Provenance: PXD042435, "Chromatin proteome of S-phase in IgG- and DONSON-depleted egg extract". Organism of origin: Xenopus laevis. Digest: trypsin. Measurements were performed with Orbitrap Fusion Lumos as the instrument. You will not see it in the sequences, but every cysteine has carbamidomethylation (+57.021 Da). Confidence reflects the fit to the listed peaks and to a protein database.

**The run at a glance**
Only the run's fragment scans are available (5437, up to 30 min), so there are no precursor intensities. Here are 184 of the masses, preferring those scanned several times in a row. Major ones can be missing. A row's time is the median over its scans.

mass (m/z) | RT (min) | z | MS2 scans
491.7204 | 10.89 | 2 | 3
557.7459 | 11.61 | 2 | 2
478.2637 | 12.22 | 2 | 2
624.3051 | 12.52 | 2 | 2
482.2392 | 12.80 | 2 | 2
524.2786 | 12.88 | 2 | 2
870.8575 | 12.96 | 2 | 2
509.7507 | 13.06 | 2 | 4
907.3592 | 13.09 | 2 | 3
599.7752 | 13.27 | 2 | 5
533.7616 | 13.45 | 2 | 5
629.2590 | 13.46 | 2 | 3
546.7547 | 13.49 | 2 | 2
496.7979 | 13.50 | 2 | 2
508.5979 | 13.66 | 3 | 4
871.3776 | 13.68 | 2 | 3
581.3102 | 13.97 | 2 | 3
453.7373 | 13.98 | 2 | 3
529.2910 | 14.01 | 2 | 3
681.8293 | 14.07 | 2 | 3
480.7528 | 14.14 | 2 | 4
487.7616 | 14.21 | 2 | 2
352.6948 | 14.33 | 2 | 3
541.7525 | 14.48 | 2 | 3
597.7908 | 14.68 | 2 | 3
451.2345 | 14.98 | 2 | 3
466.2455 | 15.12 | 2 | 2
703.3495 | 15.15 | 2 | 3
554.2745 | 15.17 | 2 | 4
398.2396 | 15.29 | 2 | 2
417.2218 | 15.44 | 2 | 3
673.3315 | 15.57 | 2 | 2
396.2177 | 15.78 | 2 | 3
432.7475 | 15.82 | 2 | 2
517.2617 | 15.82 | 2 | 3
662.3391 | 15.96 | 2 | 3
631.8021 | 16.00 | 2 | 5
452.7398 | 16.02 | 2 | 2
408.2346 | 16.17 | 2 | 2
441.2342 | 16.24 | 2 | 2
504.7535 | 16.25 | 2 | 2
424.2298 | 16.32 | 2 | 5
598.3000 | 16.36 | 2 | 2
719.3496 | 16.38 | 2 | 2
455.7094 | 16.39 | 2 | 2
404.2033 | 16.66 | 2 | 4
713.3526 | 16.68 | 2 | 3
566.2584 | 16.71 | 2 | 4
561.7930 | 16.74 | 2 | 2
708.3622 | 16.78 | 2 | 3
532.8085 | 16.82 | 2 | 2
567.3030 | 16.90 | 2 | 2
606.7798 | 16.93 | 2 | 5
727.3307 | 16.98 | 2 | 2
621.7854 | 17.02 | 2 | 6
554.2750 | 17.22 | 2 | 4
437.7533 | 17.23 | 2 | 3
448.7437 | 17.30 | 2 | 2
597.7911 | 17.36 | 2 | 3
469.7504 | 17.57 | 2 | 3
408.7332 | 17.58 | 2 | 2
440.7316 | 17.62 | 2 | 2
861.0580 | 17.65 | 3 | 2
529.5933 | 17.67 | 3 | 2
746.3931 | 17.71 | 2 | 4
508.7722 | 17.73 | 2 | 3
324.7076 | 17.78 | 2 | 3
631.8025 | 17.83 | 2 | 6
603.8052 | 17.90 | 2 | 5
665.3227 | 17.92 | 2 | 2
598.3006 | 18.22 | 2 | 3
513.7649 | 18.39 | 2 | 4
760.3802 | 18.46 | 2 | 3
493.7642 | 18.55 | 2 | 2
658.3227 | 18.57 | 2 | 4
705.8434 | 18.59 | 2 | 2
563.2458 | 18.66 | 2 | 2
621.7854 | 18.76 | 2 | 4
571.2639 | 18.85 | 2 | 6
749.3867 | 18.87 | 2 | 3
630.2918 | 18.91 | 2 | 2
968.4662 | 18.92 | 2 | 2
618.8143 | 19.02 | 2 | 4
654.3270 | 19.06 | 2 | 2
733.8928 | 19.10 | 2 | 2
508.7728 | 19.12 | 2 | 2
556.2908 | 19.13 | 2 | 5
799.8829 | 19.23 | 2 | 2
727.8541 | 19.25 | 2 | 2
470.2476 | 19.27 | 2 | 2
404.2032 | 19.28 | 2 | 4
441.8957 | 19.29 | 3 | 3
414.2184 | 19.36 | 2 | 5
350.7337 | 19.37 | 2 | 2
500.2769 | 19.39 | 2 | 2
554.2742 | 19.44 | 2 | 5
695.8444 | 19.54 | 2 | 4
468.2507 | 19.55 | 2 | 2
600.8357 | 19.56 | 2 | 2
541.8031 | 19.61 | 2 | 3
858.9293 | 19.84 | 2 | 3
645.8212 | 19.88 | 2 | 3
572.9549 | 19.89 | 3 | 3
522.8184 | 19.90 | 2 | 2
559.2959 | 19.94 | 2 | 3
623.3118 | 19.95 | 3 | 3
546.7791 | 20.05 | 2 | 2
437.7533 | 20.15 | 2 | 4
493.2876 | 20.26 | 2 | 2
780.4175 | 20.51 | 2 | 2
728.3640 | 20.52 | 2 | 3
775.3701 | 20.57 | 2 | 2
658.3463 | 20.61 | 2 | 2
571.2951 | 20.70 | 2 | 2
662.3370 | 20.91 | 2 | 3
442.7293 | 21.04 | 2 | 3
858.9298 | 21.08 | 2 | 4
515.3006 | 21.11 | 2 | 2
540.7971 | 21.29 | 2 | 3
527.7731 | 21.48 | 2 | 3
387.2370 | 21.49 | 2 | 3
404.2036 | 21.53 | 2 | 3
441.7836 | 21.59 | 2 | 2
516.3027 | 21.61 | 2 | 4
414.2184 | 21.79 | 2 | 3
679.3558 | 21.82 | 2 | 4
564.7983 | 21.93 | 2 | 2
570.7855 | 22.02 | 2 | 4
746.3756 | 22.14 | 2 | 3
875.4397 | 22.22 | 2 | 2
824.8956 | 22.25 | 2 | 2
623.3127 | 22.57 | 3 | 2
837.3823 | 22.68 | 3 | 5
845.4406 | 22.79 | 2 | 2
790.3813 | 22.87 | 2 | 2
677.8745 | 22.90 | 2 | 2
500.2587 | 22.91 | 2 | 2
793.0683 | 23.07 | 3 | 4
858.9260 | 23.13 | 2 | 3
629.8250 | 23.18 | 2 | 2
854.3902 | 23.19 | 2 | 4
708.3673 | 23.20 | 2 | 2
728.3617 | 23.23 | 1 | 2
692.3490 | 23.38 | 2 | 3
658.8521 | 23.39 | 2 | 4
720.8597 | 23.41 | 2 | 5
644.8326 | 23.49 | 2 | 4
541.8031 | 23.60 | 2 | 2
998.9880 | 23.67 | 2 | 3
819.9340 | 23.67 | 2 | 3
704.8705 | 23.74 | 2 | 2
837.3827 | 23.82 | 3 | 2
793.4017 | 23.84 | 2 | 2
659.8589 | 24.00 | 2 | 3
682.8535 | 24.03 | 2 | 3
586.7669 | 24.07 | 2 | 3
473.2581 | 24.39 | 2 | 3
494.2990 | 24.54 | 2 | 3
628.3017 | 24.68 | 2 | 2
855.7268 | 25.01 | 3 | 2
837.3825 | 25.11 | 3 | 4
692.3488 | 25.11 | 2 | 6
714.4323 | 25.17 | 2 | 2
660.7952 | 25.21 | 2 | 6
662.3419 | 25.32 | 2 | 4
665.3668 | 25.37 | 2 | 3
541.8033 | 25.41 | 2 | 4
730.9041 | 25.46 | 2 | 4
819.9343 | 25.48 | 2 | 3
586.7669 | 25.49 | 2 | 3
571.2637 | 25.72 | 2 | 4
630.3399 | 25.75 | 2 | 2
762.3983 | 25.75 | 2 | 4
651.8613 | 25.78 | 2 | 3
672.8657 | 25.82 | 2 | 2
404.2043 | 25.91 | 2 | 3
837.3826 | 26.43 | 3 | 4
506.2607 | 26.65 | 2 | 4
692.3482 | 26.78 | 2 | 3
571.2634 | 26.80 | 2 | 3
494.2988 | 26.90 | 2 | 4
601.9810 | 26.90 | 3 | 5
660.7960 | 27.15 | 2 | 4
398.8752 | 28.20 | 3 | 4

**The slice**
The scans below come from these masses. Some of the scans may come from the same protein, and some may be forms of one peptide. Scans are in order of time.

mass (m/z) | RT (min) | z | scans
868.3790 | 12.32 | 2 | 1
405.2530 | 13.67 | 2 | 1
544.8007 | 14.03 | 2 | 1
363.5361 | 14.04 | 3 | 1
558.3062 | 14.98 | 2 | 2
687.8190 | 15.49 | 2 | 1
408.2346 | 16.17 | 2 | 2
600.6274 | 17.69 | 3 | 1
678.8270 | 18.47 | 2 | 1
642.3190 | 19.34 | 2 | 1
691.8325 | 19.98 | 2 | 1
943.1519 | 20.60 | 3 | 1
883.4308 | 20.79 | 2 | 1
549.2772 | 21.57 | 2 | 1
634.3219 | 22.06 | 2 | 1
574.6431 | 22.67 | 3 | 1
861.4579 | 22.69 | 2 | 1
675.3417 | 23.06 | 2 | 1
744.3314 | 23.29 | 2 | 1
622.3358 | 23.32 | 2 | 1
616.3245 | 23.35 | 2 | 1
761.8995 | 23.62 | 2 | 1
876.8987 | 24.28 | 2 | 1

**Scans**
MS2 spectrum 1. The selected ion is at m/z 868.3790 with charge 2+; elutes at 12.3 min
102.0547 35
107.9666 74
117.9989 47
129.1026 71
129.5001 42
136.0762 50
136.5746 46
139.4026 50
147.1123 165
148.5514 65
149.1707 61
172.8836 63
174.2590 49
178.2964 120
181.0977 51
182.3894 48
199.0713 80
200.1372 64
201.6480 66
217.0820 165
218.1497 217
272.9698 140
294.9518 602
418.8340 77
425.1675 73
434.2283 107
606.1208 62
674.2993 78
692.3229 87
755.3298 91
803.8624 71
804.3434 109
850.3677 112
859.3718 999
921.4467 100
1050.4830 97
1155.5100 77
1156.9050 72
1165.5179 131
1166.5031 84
Fragment annotation: 147.11 is y1 +K; 218.15 is y2 +A; 434.23 is y4 +SE; 692.32 is y6 +EE; 921.45 is y8 +TK; 1050.48 is y9 +E; 1165.52 is y10 +D; 755.33 is y13²⁺ +SEQ; 803.86 is y14²⁺ +P; 129.10 is y1-H2O; 200.14 is y2-H2O; 674.30 is y6-H2O; 425.17 is b4-H2O; 102.05 is a1; 859.37 is precursor-H2O²⁺; 199.07 is int SE-H2O; 217.08 is int SE
Putative peptide: EPSEQDETKEESEAK
Chance of being right: 99%

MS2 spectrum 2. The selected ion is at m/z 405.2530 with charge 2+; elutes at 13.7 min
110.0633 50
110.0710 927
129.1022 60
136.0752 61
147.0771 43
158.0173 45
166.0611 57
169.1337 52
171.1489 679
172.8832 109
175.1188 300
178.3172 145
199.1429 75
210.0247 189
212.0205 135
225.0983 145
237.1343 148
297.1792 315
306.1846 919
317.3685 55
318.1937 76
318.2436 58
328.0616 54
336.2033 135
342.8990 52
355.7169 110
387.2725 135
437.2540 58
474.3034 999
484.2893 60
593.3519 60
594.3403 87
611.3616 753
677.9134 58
Fragment annotation: 175.12 is y1 +R; 387.27 is y3 +VL; 474.30 is y4 +S; 611.36 is y5 +H; 306.18 is y5²⁺; 355.72 is y6²⁺ +V; 199.14 is b2 +VV; 336.20 is b3 +H; 318.19 is b6²⁺ +SVL; 593.35 is y5-H2O; 594.34 is y5-NH3; 297.18 is y5-H2O²⁺; 171.15 is a2; 225.10 is int HS; 237.13 is int VH; 110.07 is Imm-H
Putative peptide: VVHSVLR
Chance of being right: 98%

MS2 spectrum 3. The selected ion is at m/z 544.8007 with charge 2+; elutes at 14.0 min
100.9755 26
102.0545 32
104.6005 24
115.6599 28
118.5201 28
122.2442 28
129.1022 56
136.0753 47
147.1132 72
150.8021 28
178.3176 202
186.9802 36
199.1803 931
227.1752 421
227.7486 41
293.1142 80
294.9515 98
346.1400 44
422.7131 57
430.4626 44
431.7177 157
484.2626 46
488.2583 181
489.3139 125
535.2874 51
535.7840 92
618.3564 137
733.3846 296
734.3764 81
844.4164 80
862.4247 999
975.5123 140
Fragment annotation: 147.11 is y1 +K; 489.31 is y4 +SVR; 618.36 is y5 +E; 733.38 is y6 +D; 862.42 is y7 +E; 431.72 is y7²⁺; 975.51 is y8 +L; 488.26 is y8²⁺; 227.18 is b2 +LL; 129.10 is y1-H2O; 844.42 is y7-H2O; 422.71 is y7-H2O²⁺; 199.18 is a2; 102.05 is Imm-E
Putative peptide: LLEDESVRK
Chance of being right: 99%

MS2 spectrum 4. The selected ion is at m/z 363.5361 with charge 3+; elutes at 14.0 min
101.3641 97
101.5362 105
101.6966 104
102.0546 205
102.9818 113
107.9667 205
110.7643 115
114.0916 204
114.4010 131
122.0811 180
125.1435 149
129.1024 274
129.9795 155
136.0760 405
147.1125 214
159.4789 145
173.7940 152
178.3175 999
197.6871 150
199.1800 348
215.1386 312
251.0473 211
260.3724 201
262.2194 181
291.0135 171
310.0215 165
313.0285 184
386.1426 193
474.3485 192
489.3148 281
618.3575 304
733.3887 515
Same neutral mass as scan 3, in a different charge state and at about the same time. The peaks in common include scan 3's y1, y4, y5 and y6.
Fragment annotation: 147.11 is y1 +K; 489.31 is y4 +SVR; 618.36 is y5 +E; 733.39 is y6 +D; 129.10 is y1-H2O; 199.18 is a2; 102.05 is Imm-E
Putative peptide: LLEDESVRK
Chance of being right: 98%

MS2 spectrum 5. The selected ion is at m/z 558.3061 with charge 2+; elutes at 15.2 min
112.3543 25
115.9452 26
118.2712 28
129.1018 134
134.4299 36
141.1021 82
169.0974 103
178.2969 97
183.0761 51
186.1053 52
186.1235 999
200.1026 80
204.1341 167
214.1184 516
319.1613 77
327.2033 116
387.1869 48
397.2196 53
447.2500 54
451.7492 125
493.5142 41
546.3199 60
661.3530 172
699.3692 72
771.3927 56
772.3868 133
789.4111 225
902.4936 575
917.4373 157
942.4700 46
Fragment annotation: 204.13 is y2 +GK; 319.16 is y3 +D; 447.25 is y4 +K; 546.32 is y5 +V; 661.35 is y6 +D; 789.41 is y7 +Q; 902.49 is y8 +L; 451.75 is y8²⁺; 214.12 is b2 +NV; 327.20 is b3 +L; 129.10 is y1-H2O; 771.39 is y7-H2O; 772.39 is y7-NH3; 186.12 is a2
Putative peptide: NVLQDVKDGK
Chance of being right: 99%

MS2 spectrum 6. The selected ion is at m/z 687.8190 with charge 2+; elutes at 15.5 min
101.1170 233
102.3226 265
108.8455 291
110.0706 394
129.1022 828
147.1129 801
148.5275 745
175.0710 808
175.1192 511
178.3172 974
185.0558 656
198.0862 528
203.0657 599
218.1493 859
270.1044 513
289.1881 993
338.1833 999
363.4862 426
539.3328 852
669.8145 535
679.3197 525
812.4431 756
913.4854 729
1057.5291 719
Fragment annotation: 147.11 is y1 +K; 218.15 is y2 +A; 289.19 is y3 +A; 539.33 is y5 +HL; 812.44 is y7 +CL; 913.49 is y8 +T; 1057.53 is y10 +GS; 203.07 is b2 +DS; 129.10 is y1-H2O; 185.06 is b2-H2O; 175.07 is a2; 679.32 is precursor-NH3²⁺; 110.07 is Imm-H
Putative peptide: DSDGSTCLHLAAK
Chance of being right: 99%

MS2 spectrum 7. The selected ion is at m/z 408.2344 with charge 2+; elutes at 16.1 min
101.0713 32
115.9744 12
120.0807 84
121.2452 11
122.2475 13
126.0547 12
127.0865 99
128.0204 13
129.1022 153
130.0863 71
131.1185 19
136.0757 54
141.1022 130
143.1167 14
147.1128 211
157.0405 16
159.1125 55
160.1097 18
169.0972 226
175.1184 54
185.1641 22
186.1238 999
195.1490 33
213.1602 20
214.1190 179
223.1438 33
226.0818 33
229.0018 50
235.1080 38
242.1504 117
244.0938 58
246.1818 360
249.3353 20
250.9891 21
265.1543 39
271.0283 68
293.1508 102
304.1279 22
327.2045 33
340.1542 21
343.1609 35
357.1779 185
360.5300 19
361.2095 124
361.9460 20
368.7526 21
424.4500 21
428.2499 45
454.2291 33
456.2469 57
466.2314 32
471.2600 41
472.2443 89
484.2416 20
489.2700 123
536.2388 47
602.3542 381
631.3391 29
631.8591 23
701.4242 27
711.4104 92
Against scan 5, this peptide measures about 300.14 Da lighter. Recurring here: scan 5's b2 and b3. Shifted by that mass: that scan's y5 to 246.18 (y2 here), y6 to 361.21 (y3 here), y7 to 489.27 (y4 here), y8 to 602.35 (y5 here).
Fragment annotation: 147.11 is y1 +K; 246.18 is y2 +V; 361.21 is y3 +D; 489.27 is y4 +Q; 602.35 is y5 +L; 701.42 is y6 +V; 214.12 is b2 +NV; 327.20 is b3 +L; 129.10 is y1-H2O; 130.09 is y1-NH3; 471.26 is y4-H2O; 472.24 is y4-NH3; 186.12 is a2; 185.16 is int VL-CO; 213.16 is int VL; 242.15 is int LQ; 244.09 is int QD; 343.16 is int QDV; 357.18 is int LQD; 456.25 is int VLQD; 101.07 is Imm-Q
Putative peptide: NVLQDVK
Chance of being right: 99%

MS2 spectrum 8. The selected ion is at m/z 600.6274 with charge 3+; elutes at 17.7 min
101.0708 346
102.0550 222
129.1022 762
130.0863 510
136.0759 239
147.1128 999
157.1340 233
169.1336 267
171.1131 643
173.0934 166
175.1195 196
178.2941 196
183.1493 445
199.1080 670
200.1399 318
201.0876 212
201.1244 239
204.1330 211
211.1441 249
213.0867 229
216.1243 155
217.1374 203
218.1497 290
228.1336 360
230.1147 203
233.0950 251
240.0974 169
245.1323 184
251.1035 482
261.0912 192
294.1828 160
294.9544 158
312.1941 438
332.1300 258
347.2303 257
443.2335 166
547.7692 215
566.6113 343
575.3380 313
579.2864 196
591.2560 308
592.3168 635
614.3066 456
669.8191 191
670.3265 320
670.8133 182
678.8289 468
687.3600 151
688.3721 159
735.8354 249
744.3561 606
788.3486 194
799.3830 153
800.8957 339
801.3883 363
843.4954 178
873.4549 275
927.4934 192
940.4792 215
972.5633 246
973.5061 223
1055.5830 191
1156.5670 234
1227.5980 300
Fragment annotation: 147.11 is y1 +K; 347.23 is y3 +TV; 575.34 is y5 +LD; 940.48 is y8 +NNH; 1156.57 is y10 +SE; 1227.60 is y11 +A; 614.31 is y11²⁺; 678.83 is y12²⁺ +E; 744.36 is y13²⁺ +M; 800.90 is y14²⁺ +L; 566.61 is y15³⁺ +P; 199.11 is b2 +TP; 312.19 is b3 +L; 443.23 is b4 +M; 129.10 is y1-H2O; 130.09 is y1-NH3; 669.82 is y12-H2O²⁺; 735.84 is y13-NH3²⁺; 294.18 is b3-H2O; 171.11 is a2; 332.13 is int MEA; 102.06 is Imm-E; 670.33 is y12-H2O²⁺ isotope
Putative peptide: TPLMEASENNHLDTVK picked at isotope +1
Chance of being right: 99%

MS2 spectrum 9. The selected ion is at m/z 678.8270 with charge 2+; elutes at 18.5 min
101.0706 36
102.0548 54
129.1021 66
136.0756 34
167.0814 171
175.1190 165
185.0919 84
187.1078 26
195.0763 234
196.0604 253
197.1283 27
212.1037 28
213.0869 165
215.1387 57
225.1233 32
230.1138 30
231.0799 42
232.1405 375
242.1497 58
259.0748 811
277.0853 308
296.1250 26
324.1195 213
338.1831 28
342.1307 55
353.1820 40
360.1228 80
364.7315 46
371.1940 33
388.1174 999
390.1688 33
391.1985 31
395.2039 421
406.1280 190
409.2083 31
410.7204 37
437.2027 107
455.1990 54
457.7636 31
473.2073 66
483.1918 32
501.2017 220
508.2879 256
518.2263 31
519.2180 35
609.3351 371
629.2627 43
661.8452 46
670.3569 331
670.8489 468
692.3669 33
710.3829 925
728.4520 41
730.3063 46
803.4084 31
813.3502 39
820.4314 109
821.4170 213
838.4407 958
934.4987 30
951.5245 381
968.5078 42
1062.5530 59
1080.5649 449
Fragment annotation: 175.12 is y1 +R; 232.14 is y2 +G; 395.20 is y3 +Y; 508.29 is y4 +L; 609.34 is y5 +T; 710.38 is y6 +T; 838.44 is y7 +Q; 951.52 is y8 +L; 1080.56 is y9 +E; 277.09 is b2 +EM(+15.99); 406.13 is b3 +E; 692.37 is y6-H2O; 820.43 is y7-H2O; 821.42 is y7-NH3; 410.72 is y7-H2O²⁺; 934.50 is y8-NH3; 1062.55 is y9-H2O; 213.09 is b2-CH4SO; 259.07 is b2-H2O; 342.13 is b3-CH4SO; 388.12 is b3-H2O; 501.20 is b4-H2O; 629.26 is b5-H2O; 730.31 is b6-H2O; 102.05 is a1; 197.13 is int TL-H2O; 212.10 is int QT-H2O; 215.14 is int TL; 230.11 is int QT; 242.15 is int LQ; 353.18 is int ELQ-H2O; 371.19 is int ELQ; 390.17 is int M(+15.99)EL; 518.23 is int M(+15.99)ELQ; 101.07 is Imm-Q; 136.08 is Imm-Y
Putative peptide: EM(+15.99)ELQTTLYGR
Chance of being right: 99%

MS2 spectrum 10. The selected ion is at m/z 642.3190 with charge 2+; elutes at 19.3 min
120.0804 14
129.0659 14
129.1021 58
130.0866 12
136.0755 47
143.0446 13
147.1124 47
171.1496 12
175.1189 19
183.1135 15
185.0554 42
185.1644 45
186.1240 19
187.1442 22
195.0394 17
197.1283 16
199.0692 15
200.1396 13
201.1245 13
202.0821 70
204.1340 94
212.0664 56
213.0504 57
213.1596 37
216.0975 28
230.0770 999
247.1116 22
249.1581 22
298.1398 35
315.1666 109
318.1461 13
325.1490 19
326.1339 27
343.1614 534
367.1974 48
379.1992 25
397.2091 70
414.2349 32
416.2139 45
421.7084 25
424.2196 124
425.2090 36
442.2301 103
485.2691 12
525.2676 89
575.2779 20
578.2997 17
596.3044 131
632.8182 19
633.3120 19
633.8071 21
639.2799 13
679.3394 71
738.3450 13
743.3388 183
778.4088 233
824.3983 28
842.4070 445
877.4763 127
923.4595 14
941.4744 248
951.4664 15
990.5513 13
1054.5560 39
Fragment annotation: 147.11 is y1 +K; 204.13 is y2 +G; 367.20 is y3 +Y; 424.22 is y4 +G; 525.27 is y5 +T; 596.30 is y6 +A; 743.34 is y7 +M(+15.99); 842.41 is y8 +V; 421.71 is y8²⁺; 941.47 is y9 +V; 1054.56 is y10 +L; 230.08 is b2 +DN; 343.16 is b3 +L; 442.23 is b4 +V; 129.10 is y1-H2O; 130.09 is y1-NH3; 186.12 is y2-H2O; 679.34 is y7-CH4SO; 778.41 is y8-CH4SO; 824.40 is y8-H2O; 877.48 is y9-CH4SO; 923.46 is y9-H2O; 212.07 is b2-H2O; 213.05 is b2-NH3; 325.15 is b3-H2O; 326.13 is b3-NH3; 202.08 is a2; 315.17 is a3; 414.23 is a4; 633.31 is precursor-H2O²⁺; 633.81 is precursor-NH3²⁺; 185.16 is int LV-CO; 213.16 is int LV; 247.11 is int VM(+15.99); 318.15 is int VM(+15.99)A; 136.08 is Imm-Y
Putative peptide: DNLVVM(+15.99)ATGYGK
Chance of being right: 99%

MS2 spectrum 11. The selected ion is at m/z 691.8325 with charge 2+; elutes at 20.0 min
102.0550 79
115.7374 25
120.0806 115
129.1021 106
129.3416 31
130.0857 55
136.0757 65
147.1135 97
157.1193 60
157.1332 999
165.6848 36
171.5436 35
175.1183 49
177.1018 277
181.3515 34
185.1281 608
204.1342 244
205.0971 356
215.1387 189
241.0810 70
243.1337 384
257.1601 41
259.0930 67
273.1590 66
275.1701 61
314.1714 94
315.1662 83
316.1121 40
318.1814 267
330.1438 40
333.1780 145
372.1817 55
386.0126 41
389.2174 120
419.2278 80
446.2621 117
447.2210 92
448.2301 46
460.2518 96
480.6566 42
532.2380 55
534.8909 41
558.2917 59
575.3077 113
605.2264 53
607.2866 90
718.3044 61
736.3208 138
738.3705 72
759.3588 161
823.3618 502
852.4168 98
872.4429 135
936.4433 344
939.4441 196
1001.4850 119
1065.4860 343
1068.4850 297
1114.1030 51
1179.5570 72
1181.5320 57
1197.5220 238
Fragment annotation: 147.11 is y1 +K; 275.17 is y2 +Q; 389.22 is y3 +N; 460.25 is y4 +A; 607.29 is y5 +M(+15.99); 736.32 is y6 +E; 823.36 is y7 +S; 936.44 is y8 +L; 1065.49 is y9 +E; 205.10 is b2 +GF; 318.18 is b3 +I; 447.22 is b4 +E; 129.10 is y1-H2O; 130.09 is y1-NH3; 257.16 is y2-H2O; 759.36 is y7-CH4SO; 872.44 is y8-CH4SO; 1001.49 is y9-CH4SO; 177.10 is a2; 419.23 is a4; 102.06 is Imm-E; 120.08 is Imm-F
Putative peptide: GFIELSEM(+15.99)ANQK
Chance of being right: 99%
Likely co-fragmented peptide: ALEESNYELEGK, 2+, precursor 691.33. Ions: 185.13 is b2; 204.13 is y2; 314.17 is b3; 333.18 is y3; 446.26 is y4; 575.31 is y5; 738.37 is y6; 939.44 is y8; 1068.49 is y9; 1197.52 is y10

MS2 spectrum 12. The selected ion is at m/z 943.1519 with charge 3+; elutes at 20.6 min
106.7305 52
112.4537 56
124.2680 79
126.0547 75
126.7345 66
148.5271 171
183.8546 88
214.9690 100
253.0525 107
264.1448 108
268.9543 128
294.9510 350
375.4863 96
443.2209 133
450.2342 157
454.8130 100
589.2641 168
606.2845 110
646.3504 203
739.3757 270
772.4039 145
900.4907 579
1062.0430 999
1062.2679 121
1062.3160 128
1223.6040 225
Fragment annotation: 900.49 is y8; 739.38 is y14²⁺; 1062.04 is y21²⁺; 443.22 is b5; 606.28 is b6 +Y; 589.26 is b6-NH3; 450.23 is int PPAPS
Putative peptide: AASNVYVPPAPSPVPPNPGDPGRVENTK
Chance of being right: 60%

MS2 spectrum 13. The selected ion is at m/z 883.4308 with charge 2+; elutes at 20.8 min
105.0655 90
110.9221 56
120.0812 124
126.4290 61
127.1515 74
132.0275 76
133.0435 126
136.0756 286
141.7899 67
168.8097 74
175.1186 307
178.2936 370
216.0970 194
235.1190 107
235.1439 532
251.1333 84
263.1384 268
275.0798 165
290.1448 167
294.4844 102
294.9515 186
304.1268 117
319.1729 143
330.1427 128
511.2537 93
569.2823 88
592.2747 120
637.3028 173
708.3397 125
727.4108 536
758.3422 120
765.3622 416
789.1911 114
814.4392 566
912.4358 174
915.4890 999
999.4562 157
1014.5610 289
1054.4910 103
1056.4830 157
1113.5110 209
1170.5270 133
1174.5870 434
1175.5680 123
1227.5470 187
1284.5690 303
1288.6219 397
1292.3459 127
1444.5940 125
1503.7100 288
Fragment annotation: 175.12 is y1 +R; 290.14 is y2 +D; 727.41 is y6; 814.44 is y7 +S; 915.49 is y8 +T; 1014.56 is y9 +V; 1174.59 is y10 +C; 1288.62 is y11 +N; 1503.71 is y13 +SQ; 263.14 is b2 +YV; 592.27 is b5 +SQN; 235.14 is a2; 216.10 is int SQ; 275.08 is int NC; 330.14 is int SQN; 133.04 is Imm-C(cam); 136.08 is Imm-Y
Putative peptide: YVSQNCVTSPLNIDR
Chance of being right: 99%
Likely co-fragmented peptide: FSSCGGGGGSFGAGGGFGSR, 2+, precursor 883.37. Ions: 319.17 is y3; 637.30 is y7; 708.34 is y8; 765.36 is y9; 912.44 is y10; 999.46 is y11; 1056.48 is y12; 1113.51 is y13; 1170.53 is y14; 1227.55 is y15; 1284.57 is y16; 1444.59 is y17

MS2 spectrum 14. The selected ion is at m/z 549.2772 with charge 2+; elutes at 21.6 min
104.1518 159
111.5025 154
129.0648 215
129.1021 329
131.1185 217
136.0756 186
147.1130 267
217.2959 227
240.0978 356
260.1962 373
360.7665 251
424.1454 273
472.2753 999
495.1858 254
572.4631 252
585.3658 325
Fragment annotation: 147.11 is y1 +K; 260.20 is y2 +L; 472.28 is y4 +PD; 585.37 is y5 +L; 240.10 is b2 +(-17.03)-QQ; 129.10 is y1-H2O; 424.15 is b4-H2O; 495.19 is b5-H2O
Putative peptide: (-17.03)-QQDSALPDLK
Chance of being right: 99%

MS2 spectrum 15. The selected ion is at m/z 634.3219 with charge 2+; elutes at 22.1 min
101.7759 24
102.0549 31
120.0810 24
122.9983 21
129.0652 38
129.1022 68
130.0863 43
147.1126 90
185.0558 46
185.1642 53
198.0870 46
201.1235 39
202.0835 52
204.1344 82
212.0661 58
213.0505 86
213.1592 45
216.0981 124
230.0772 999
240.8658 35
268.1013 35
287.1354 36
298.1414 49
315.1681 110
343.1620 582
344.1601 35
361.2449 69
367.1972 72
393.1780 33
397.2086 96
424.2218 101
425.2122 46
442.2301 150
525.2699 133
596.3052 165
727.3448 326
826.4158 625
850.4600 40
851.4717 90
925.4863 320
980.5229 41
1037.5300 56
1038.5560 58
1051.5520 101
Compared with scan 10, the neutral mass is about 15.99 Da lighter. The peaks in common include scan 10's b3, b4, y1, y2, y3, y4, y5 and y6. Moved by the same mass: scan 10's y7 to 727.34, y8 to 826.42, y9 to 925.49, y10 to 1038.56.
Fragment annotation: 147.11 is y1 +K; 204.13 is y2 +G; 367.20 is y3 +Y; 424.22 is y4 +G; 525.27 is y5 +T; 596.31 is y6 +A; 727.34 is y7 +M; 826.42 is y8 +V; 925.49 is y9 +V; 1038.56 is y10 +L; 230.08 is b2 +DN; 343.16 is b3 +L; 442.23 is b4 +V; 129.10 is y1-H2O; 130.09 is y1-NH3; 212.07 is b2-H2O; 213.05 is b2-NH3; 202.08 is a2; 315.17 is a3; 185.16 is int LV-CO; 213.16 is int LV; 393.18 is int ATGY
Putative peptide: DNLVVMATGYGK
Chance of being right: 99%

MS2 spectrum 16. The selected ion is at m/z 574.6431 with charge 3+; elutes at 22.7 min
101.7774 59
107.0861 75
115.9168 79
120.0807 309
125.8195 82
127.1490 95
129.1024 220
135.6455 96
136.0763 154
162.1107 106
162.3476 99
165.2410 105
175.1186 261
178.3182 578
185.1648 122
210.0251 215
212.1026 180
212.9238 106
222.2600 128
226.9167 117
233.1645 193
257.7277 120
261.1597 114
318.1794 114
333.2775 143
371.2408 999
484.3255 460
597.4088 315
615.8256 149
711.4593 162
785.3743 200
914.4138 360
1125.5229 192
Fragment annotation: 175.12 is y1 +R; 371.24 is y3 +PV; 484.33 is y4 +L; 597.41 is y5 +L; 711.46 is y6 +N; 261.16 is b2 +FI; 785.37 is b6; 914.41 is b7 +E; 1125.52 is b9 +PN; 233.16 is a2; 212.10 is int PN; 120.08 is Imm-F
Putative peptide: FINHLCEPNLLPVR
Chance of being right: 85%
Lower-ranked matches: FINHLCEPNLIPVR, probability 15%

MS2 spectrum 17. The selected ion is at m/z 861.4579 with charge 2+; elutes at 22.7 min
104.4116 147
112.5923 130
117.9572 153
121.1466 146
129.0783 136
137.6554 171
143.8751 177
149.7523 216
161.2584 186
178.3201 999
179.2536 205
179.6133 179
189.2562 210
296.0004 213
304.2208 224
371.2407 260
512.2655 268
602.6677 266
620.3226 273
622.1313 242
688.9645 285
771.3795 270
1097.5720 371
Fragment annotation: 371.24 is y3 +PVR; 1097.57 is y9; 512.27 is b4
Putative peptide: FINHLCEPNLLPVR
Chance of being right: 50%
Lower-ranked matches: FINHLCEPNLIPVR, probability 10%

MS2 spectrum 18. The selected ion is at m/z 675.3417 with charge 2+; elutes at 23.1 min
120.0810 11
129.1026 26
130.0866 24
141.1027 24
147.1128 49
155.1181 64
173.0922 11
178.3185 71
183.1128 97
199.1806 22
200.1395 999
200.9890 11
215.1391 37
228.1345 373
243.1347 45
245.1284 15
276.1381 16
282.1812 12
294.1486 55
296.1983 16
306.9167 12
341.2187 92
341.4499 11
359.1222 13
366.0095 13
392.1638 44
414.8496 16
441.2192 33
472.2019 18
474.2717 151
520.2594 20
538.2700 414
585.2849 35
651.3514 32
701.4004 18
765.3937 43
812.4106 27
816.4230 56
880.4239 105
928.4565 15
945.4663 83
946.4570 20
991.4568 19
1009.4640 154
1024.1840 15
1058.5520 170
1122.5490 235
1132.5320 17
Fragment annotation: 147.11 is y1 +K; 294.15 is y2 +M(+15.99); 441.22 is y3 +F; 538.27 is y4 +P; 651.35 is y5 +L; 765.39 is y6 +N; 880.42 is y7 +D; 1009.46 is y8 +E; 1122.55 is y9 +L; 228.13 is b2 +NI; 341.22 is b3 +L; 585.28 is b5 +ED; 812.41 is b7 +NL; 129.10 is y1-H2O; 130.09 is y1-NH3; 276.14 is y2-H2O; 474.27 is y4-CH4SO; 520.26 is y4-H2O; 701.40 is y6-CH4SO; 816.42 is y7-CH4SO; 945.47 is y8-CH4SO; 991.46 is y8-H2O; 1058.55 is y9-CH4SO; 200.14 is a2; 215.14 is int LE-CO; 243.13 is int LE; 245.13 is int PF; 359.12 is int EDN; 392.16 is int PFM(+15.99); 472.20 is int LEDN; 120.08 is Imm-F
Putative peptide: NILEDNLPFM(+15.99)K
Chance of being right: 99%

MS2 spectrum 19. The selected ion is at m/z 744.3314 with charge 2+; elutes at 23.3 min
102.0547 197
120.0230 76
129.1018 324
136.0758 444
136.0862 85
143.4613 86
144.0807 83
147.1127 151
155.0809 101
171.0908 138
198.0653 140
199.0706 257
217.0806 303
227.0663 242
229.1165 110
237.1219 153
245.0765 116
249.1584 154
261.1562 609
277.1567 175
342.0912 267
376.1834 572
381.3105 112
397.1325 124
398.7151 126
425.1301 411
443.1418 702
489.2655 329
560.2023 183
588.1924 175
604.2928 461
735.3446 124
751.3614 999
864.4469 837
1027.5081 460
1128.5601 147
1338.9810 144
Fragment annotation: 147.11 is y1 +K; 261.16 is y2 +N; 376.18 is y3 +D; 489.27 is y4 +L; 604.29 is y5 +D; 751.36 is y6 +F; 864.45 is y7 +L; 1027.51 is y8 +Y; 1128.56 is y9 +T; 245.08 is b2 +ED; 129.10 is y1-H2O; 227.07 is b2-H2O; 342.09 is b3-H2O; 443.14 is b4-H2O; 102.05 is a1; 217.08 is a2; 229.12 is int DL; 249.16 is int YL-CO; 277.16 is int YL; 136.08 is Imm-Y
Putative peptide: EDDTYLFDLDNK
Chance of being right: 99%

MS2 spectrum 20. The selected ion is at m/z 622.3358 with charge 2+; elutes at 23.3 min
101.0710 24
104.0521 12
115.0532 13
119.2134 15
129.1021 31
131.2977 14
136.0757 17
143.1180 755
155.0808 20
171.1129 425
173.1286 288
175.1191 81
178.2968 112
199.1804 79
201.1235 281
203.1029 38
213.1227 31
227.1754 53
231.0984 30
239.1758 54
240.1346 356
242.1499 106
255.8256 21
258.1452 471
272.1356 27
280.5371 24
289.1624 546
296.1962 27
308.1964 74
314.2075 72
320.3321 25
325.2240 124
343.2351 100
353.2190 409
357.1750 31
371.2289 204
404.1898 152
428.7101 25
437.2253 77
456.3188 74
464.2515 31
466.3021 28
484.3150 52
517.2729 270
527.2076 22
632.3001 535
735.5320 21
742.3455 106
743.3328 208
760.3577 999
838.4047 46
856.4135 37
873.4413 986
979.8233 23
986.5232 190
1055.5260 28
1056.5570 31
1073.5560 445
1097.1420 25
Fragment annotation: 175.12 is y1 +R; 289.16 is y2 +N; 404.19 is y3 +D; 517.27 is y4 +L; 632.30 is y5 +D; 760.36 is y6 +Q; 873.44 is y7 +L; 437.23 is y7²⁺; 986.52 is y8 +L; 1073.56 is y9 +S; 171.11 is b2 +GI; 258.15 is b3 +S; 371.23 is b4 +L; 484.32 is b5 +L; 272.14 is y2-NH3; 742.35 is y6-H2O; 743.33 is y6-NH3; 856.41 is y7-NH3; 428.71 is y7-NH3²⁺; 240.13 is b3-H2O; 353.22 is b4-H2O; 466.30 is b5-H2O; 143.12 is a2; 343.24 is a4; 456.32 is a5; 173.13 is int IS-CO; 199.18 is int LL-CO; 201.12 is int IS; 227.18 is int LL; 242.15 is int LQ; 296.20 is int ISL-H2O; 314.21 is int ISL; 357.18 is int LQD; 101.07 is Imm-Q
Putative peptide: GISLLQDLDNR
Chance of being right: 99%

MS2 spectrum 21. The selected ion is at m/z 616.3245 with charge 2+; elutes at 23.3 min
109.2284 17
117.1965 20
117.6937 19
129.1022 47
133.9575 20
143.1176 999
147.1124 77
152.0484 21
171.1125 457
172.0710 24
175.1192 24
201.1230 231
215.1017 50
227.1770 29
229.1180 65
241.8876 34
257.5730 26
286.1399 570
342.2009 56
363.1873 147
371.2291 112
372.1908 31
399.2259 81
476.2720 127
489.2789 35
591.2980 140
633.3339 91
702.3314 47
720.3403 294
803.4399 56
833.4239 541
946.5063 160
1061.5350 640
Fragment annotation: 147.11 is y1 +K; 363.19 is y3 +SE; 476.27 is y4 +L; 591.30 is y5 +D; 720.34 is y6 +E; 833.42 is y7 +L; 946.51 is y8 +I; 1061.54 is y9 +D; 171.11 is b2 +AV; 286.14 is b3 +D; 399.23 is b4 +I; 129.10 is y1-H2O; 702.33 is y6-H2O; 143.12 is a2; 371.23 is a4; 201.12 is int LS; 215.10 is int VD; 227.18 is int IL; 229.12 is int DI; 342.20 is int DIL
Putative peptide: AVDILEDLSEK
Chance of being right: 99%

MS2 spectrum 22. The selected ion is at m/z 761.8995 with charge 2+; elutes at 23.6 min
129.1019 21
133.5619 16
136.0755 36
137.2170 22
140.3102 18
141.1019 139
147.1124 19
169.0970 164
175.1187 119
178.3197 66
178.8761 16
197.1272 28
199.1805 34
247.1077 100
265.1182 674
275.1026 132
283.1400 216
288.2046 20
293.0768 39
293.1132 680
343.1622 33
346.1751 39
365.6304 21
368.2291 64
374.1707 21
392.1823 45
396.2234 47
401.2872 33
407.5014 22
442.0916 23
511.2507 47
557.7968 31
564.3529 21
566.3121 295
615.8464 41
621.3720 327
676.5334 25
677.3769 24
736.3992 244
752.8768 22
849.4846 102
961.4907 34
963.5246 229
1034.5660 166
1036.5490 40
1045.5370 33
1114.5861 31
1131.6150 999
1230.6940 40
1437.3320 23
Fragment annotation: 175.12 is y1 +R; 288.20 is y2 +I; 401.29 is y3 +L; 564.35 is y4 +Y; 621.37 is y5 +G; 736.40 is y6 +D; 849.48 is y7 +I; 963.52 is y8 +N; 1034.57 is y9 +A; 1131.62 is y10 +P; 566.31 is y10²⁺; 1230.69 is y11 +V; 615.85 is y11²⁺; 293.11 is b2 +EY; 392.18 is b3 +V; 1114.59 is y10-NH3; 557.80 is y10-NH3²⁺; 275.10 is b2-H2O; 374.17 is b3-H2O; 265.12 is a2; 141.10 is int PA-CO; 169.10 is int PA; 197.13 is int VP; 283.14 is int PAN; 343.16 is int NID; 396.22 is int PANI; 511.25 is int PANID; 136.08 is Imm-Y
Putative peptide: EYVPANIDGYLIR
Chance of being right: 99%

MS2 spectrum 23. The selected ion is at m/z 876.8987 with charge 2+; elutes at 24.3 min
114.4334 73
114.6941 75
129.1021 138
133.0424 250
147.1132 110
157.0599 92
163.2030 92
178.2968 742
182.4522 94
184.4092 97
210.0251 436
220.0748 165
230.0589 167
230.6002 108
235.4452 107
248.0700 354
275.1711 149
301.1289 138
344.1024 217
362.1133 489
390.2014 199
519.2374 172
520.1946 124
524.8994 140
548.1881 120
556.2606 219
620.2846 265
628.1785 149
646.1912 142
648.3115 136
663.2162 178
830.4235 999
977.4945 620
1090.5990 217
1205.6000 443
Fragment annotation: 147.11 is y1 +K; 275.17 is y2 +Q; 390.20 is y3 +D; 519.24 is y4 +E; 620.28 is y5 +T; 830.42 is y7 +PL; 977.49 is y8 +F; 1090.60 is y9 +I; 1205.60 is y10 +D; 248.07 is b2 +CS; 362.11 is b3 +N; 548.19 is b4 +W; 663.22 is b5 +D; 129.10 is y1-H2O; 230.06 is b2-H2O; 344.10 is b3-H2O; 646.19 is b5-NH3; 133.04 is a1; 220.07 is a2; 520.19 is a4; 301.13 is int NW; 556.26 is int PLTED
Putative peptide: CSNWDIFPLTEDQK
Chance of being right: 99%

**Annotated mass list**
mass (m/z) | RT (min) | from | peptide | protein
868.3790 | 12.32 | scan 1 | EPSEQDETKEESEAK | ehmt1.L
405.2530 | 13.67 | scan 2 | VVHSVLR | wrn
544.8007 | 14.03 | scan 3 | LLEDESVRK | wrn
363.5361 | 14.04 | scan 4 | LLEDESVRK | wrn
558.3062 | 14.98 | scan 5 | NVLQDVKDGK | wrn
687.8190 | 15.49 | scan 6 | DSDGSTCLHLAAK | ehmt1.L
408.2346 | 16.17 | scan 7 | NVLQDVK | wrn
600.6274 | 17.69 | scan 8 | TPLMEASENNHLDTVK picked at isotope +1 | ehmt1.L
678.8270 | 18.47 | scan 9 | EM(+15.99)ELQTTLYGR | a variant or close relative of wrn
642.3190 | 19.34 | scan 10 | DNLVVM(+15.99)ATGYGK | wrn
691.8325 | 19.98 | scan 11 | GFIELSEM(+15.99)ANQK | wrn
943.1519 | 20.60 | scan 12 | AASNVYVPPAPSPVPPNPGDPGRVENTK (uncertain) | a variant or close relative of ehmt1.L, if the peptide is right
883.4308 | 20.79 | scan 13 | YVSQNCVTSPLNIDR | ehmt1.L
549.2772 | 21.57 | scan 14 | (-17.03)-QQDSALPDLK | ehmt1.L
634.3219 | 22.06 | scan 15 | DNLVVMATGYGK | wrn
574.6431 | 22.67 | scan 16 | FINHLCEPNLLPVR | ehmt1.L
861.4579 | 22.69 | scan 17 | FINHLCEPNLLPVR (uncertain) | ehmt1.L, if the peptide is right
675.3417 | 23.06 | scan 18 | NILEDNLPFM(+15.99)K | wrn
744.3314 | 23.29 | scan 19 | EDDTYLFDLDNK | ehmt1.L
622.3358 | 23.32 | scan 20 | GISLLQDLDNR | wrn
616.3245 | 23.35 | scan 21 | AVDILEDLSEK | wrn
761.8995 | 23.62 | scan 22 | EYVPANIDGYLIR | a variant or close relative of wrn
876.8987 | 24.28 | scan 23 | CSNWDIFPLTEDQK | a variant or close relative of wrn

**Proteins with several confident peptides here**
- Scans 1, 6, 8, 13, 14, 16 and 19: 7 peptides of Histone-lysine N-methyltransferase EHMT1 isoform X1 (ehmt1.L, A0A8J0TFV3). These scans cover residues 245-254, 277-291, 845-860, 873-885, 1073-1087, 1202-1213 and 1231-1244 of its 1332 residues. Scans 12 and 17 may belong here too.
- Scans 2, 3, 4, 5, 7, 9, 10, 11, 15, 18, 20, 21, 22 and 23: 12 peptides of Bifunctional 3'-5' exonuclease/ATP-dependent helicase WRN (wrn, O93530) or of its close relatives.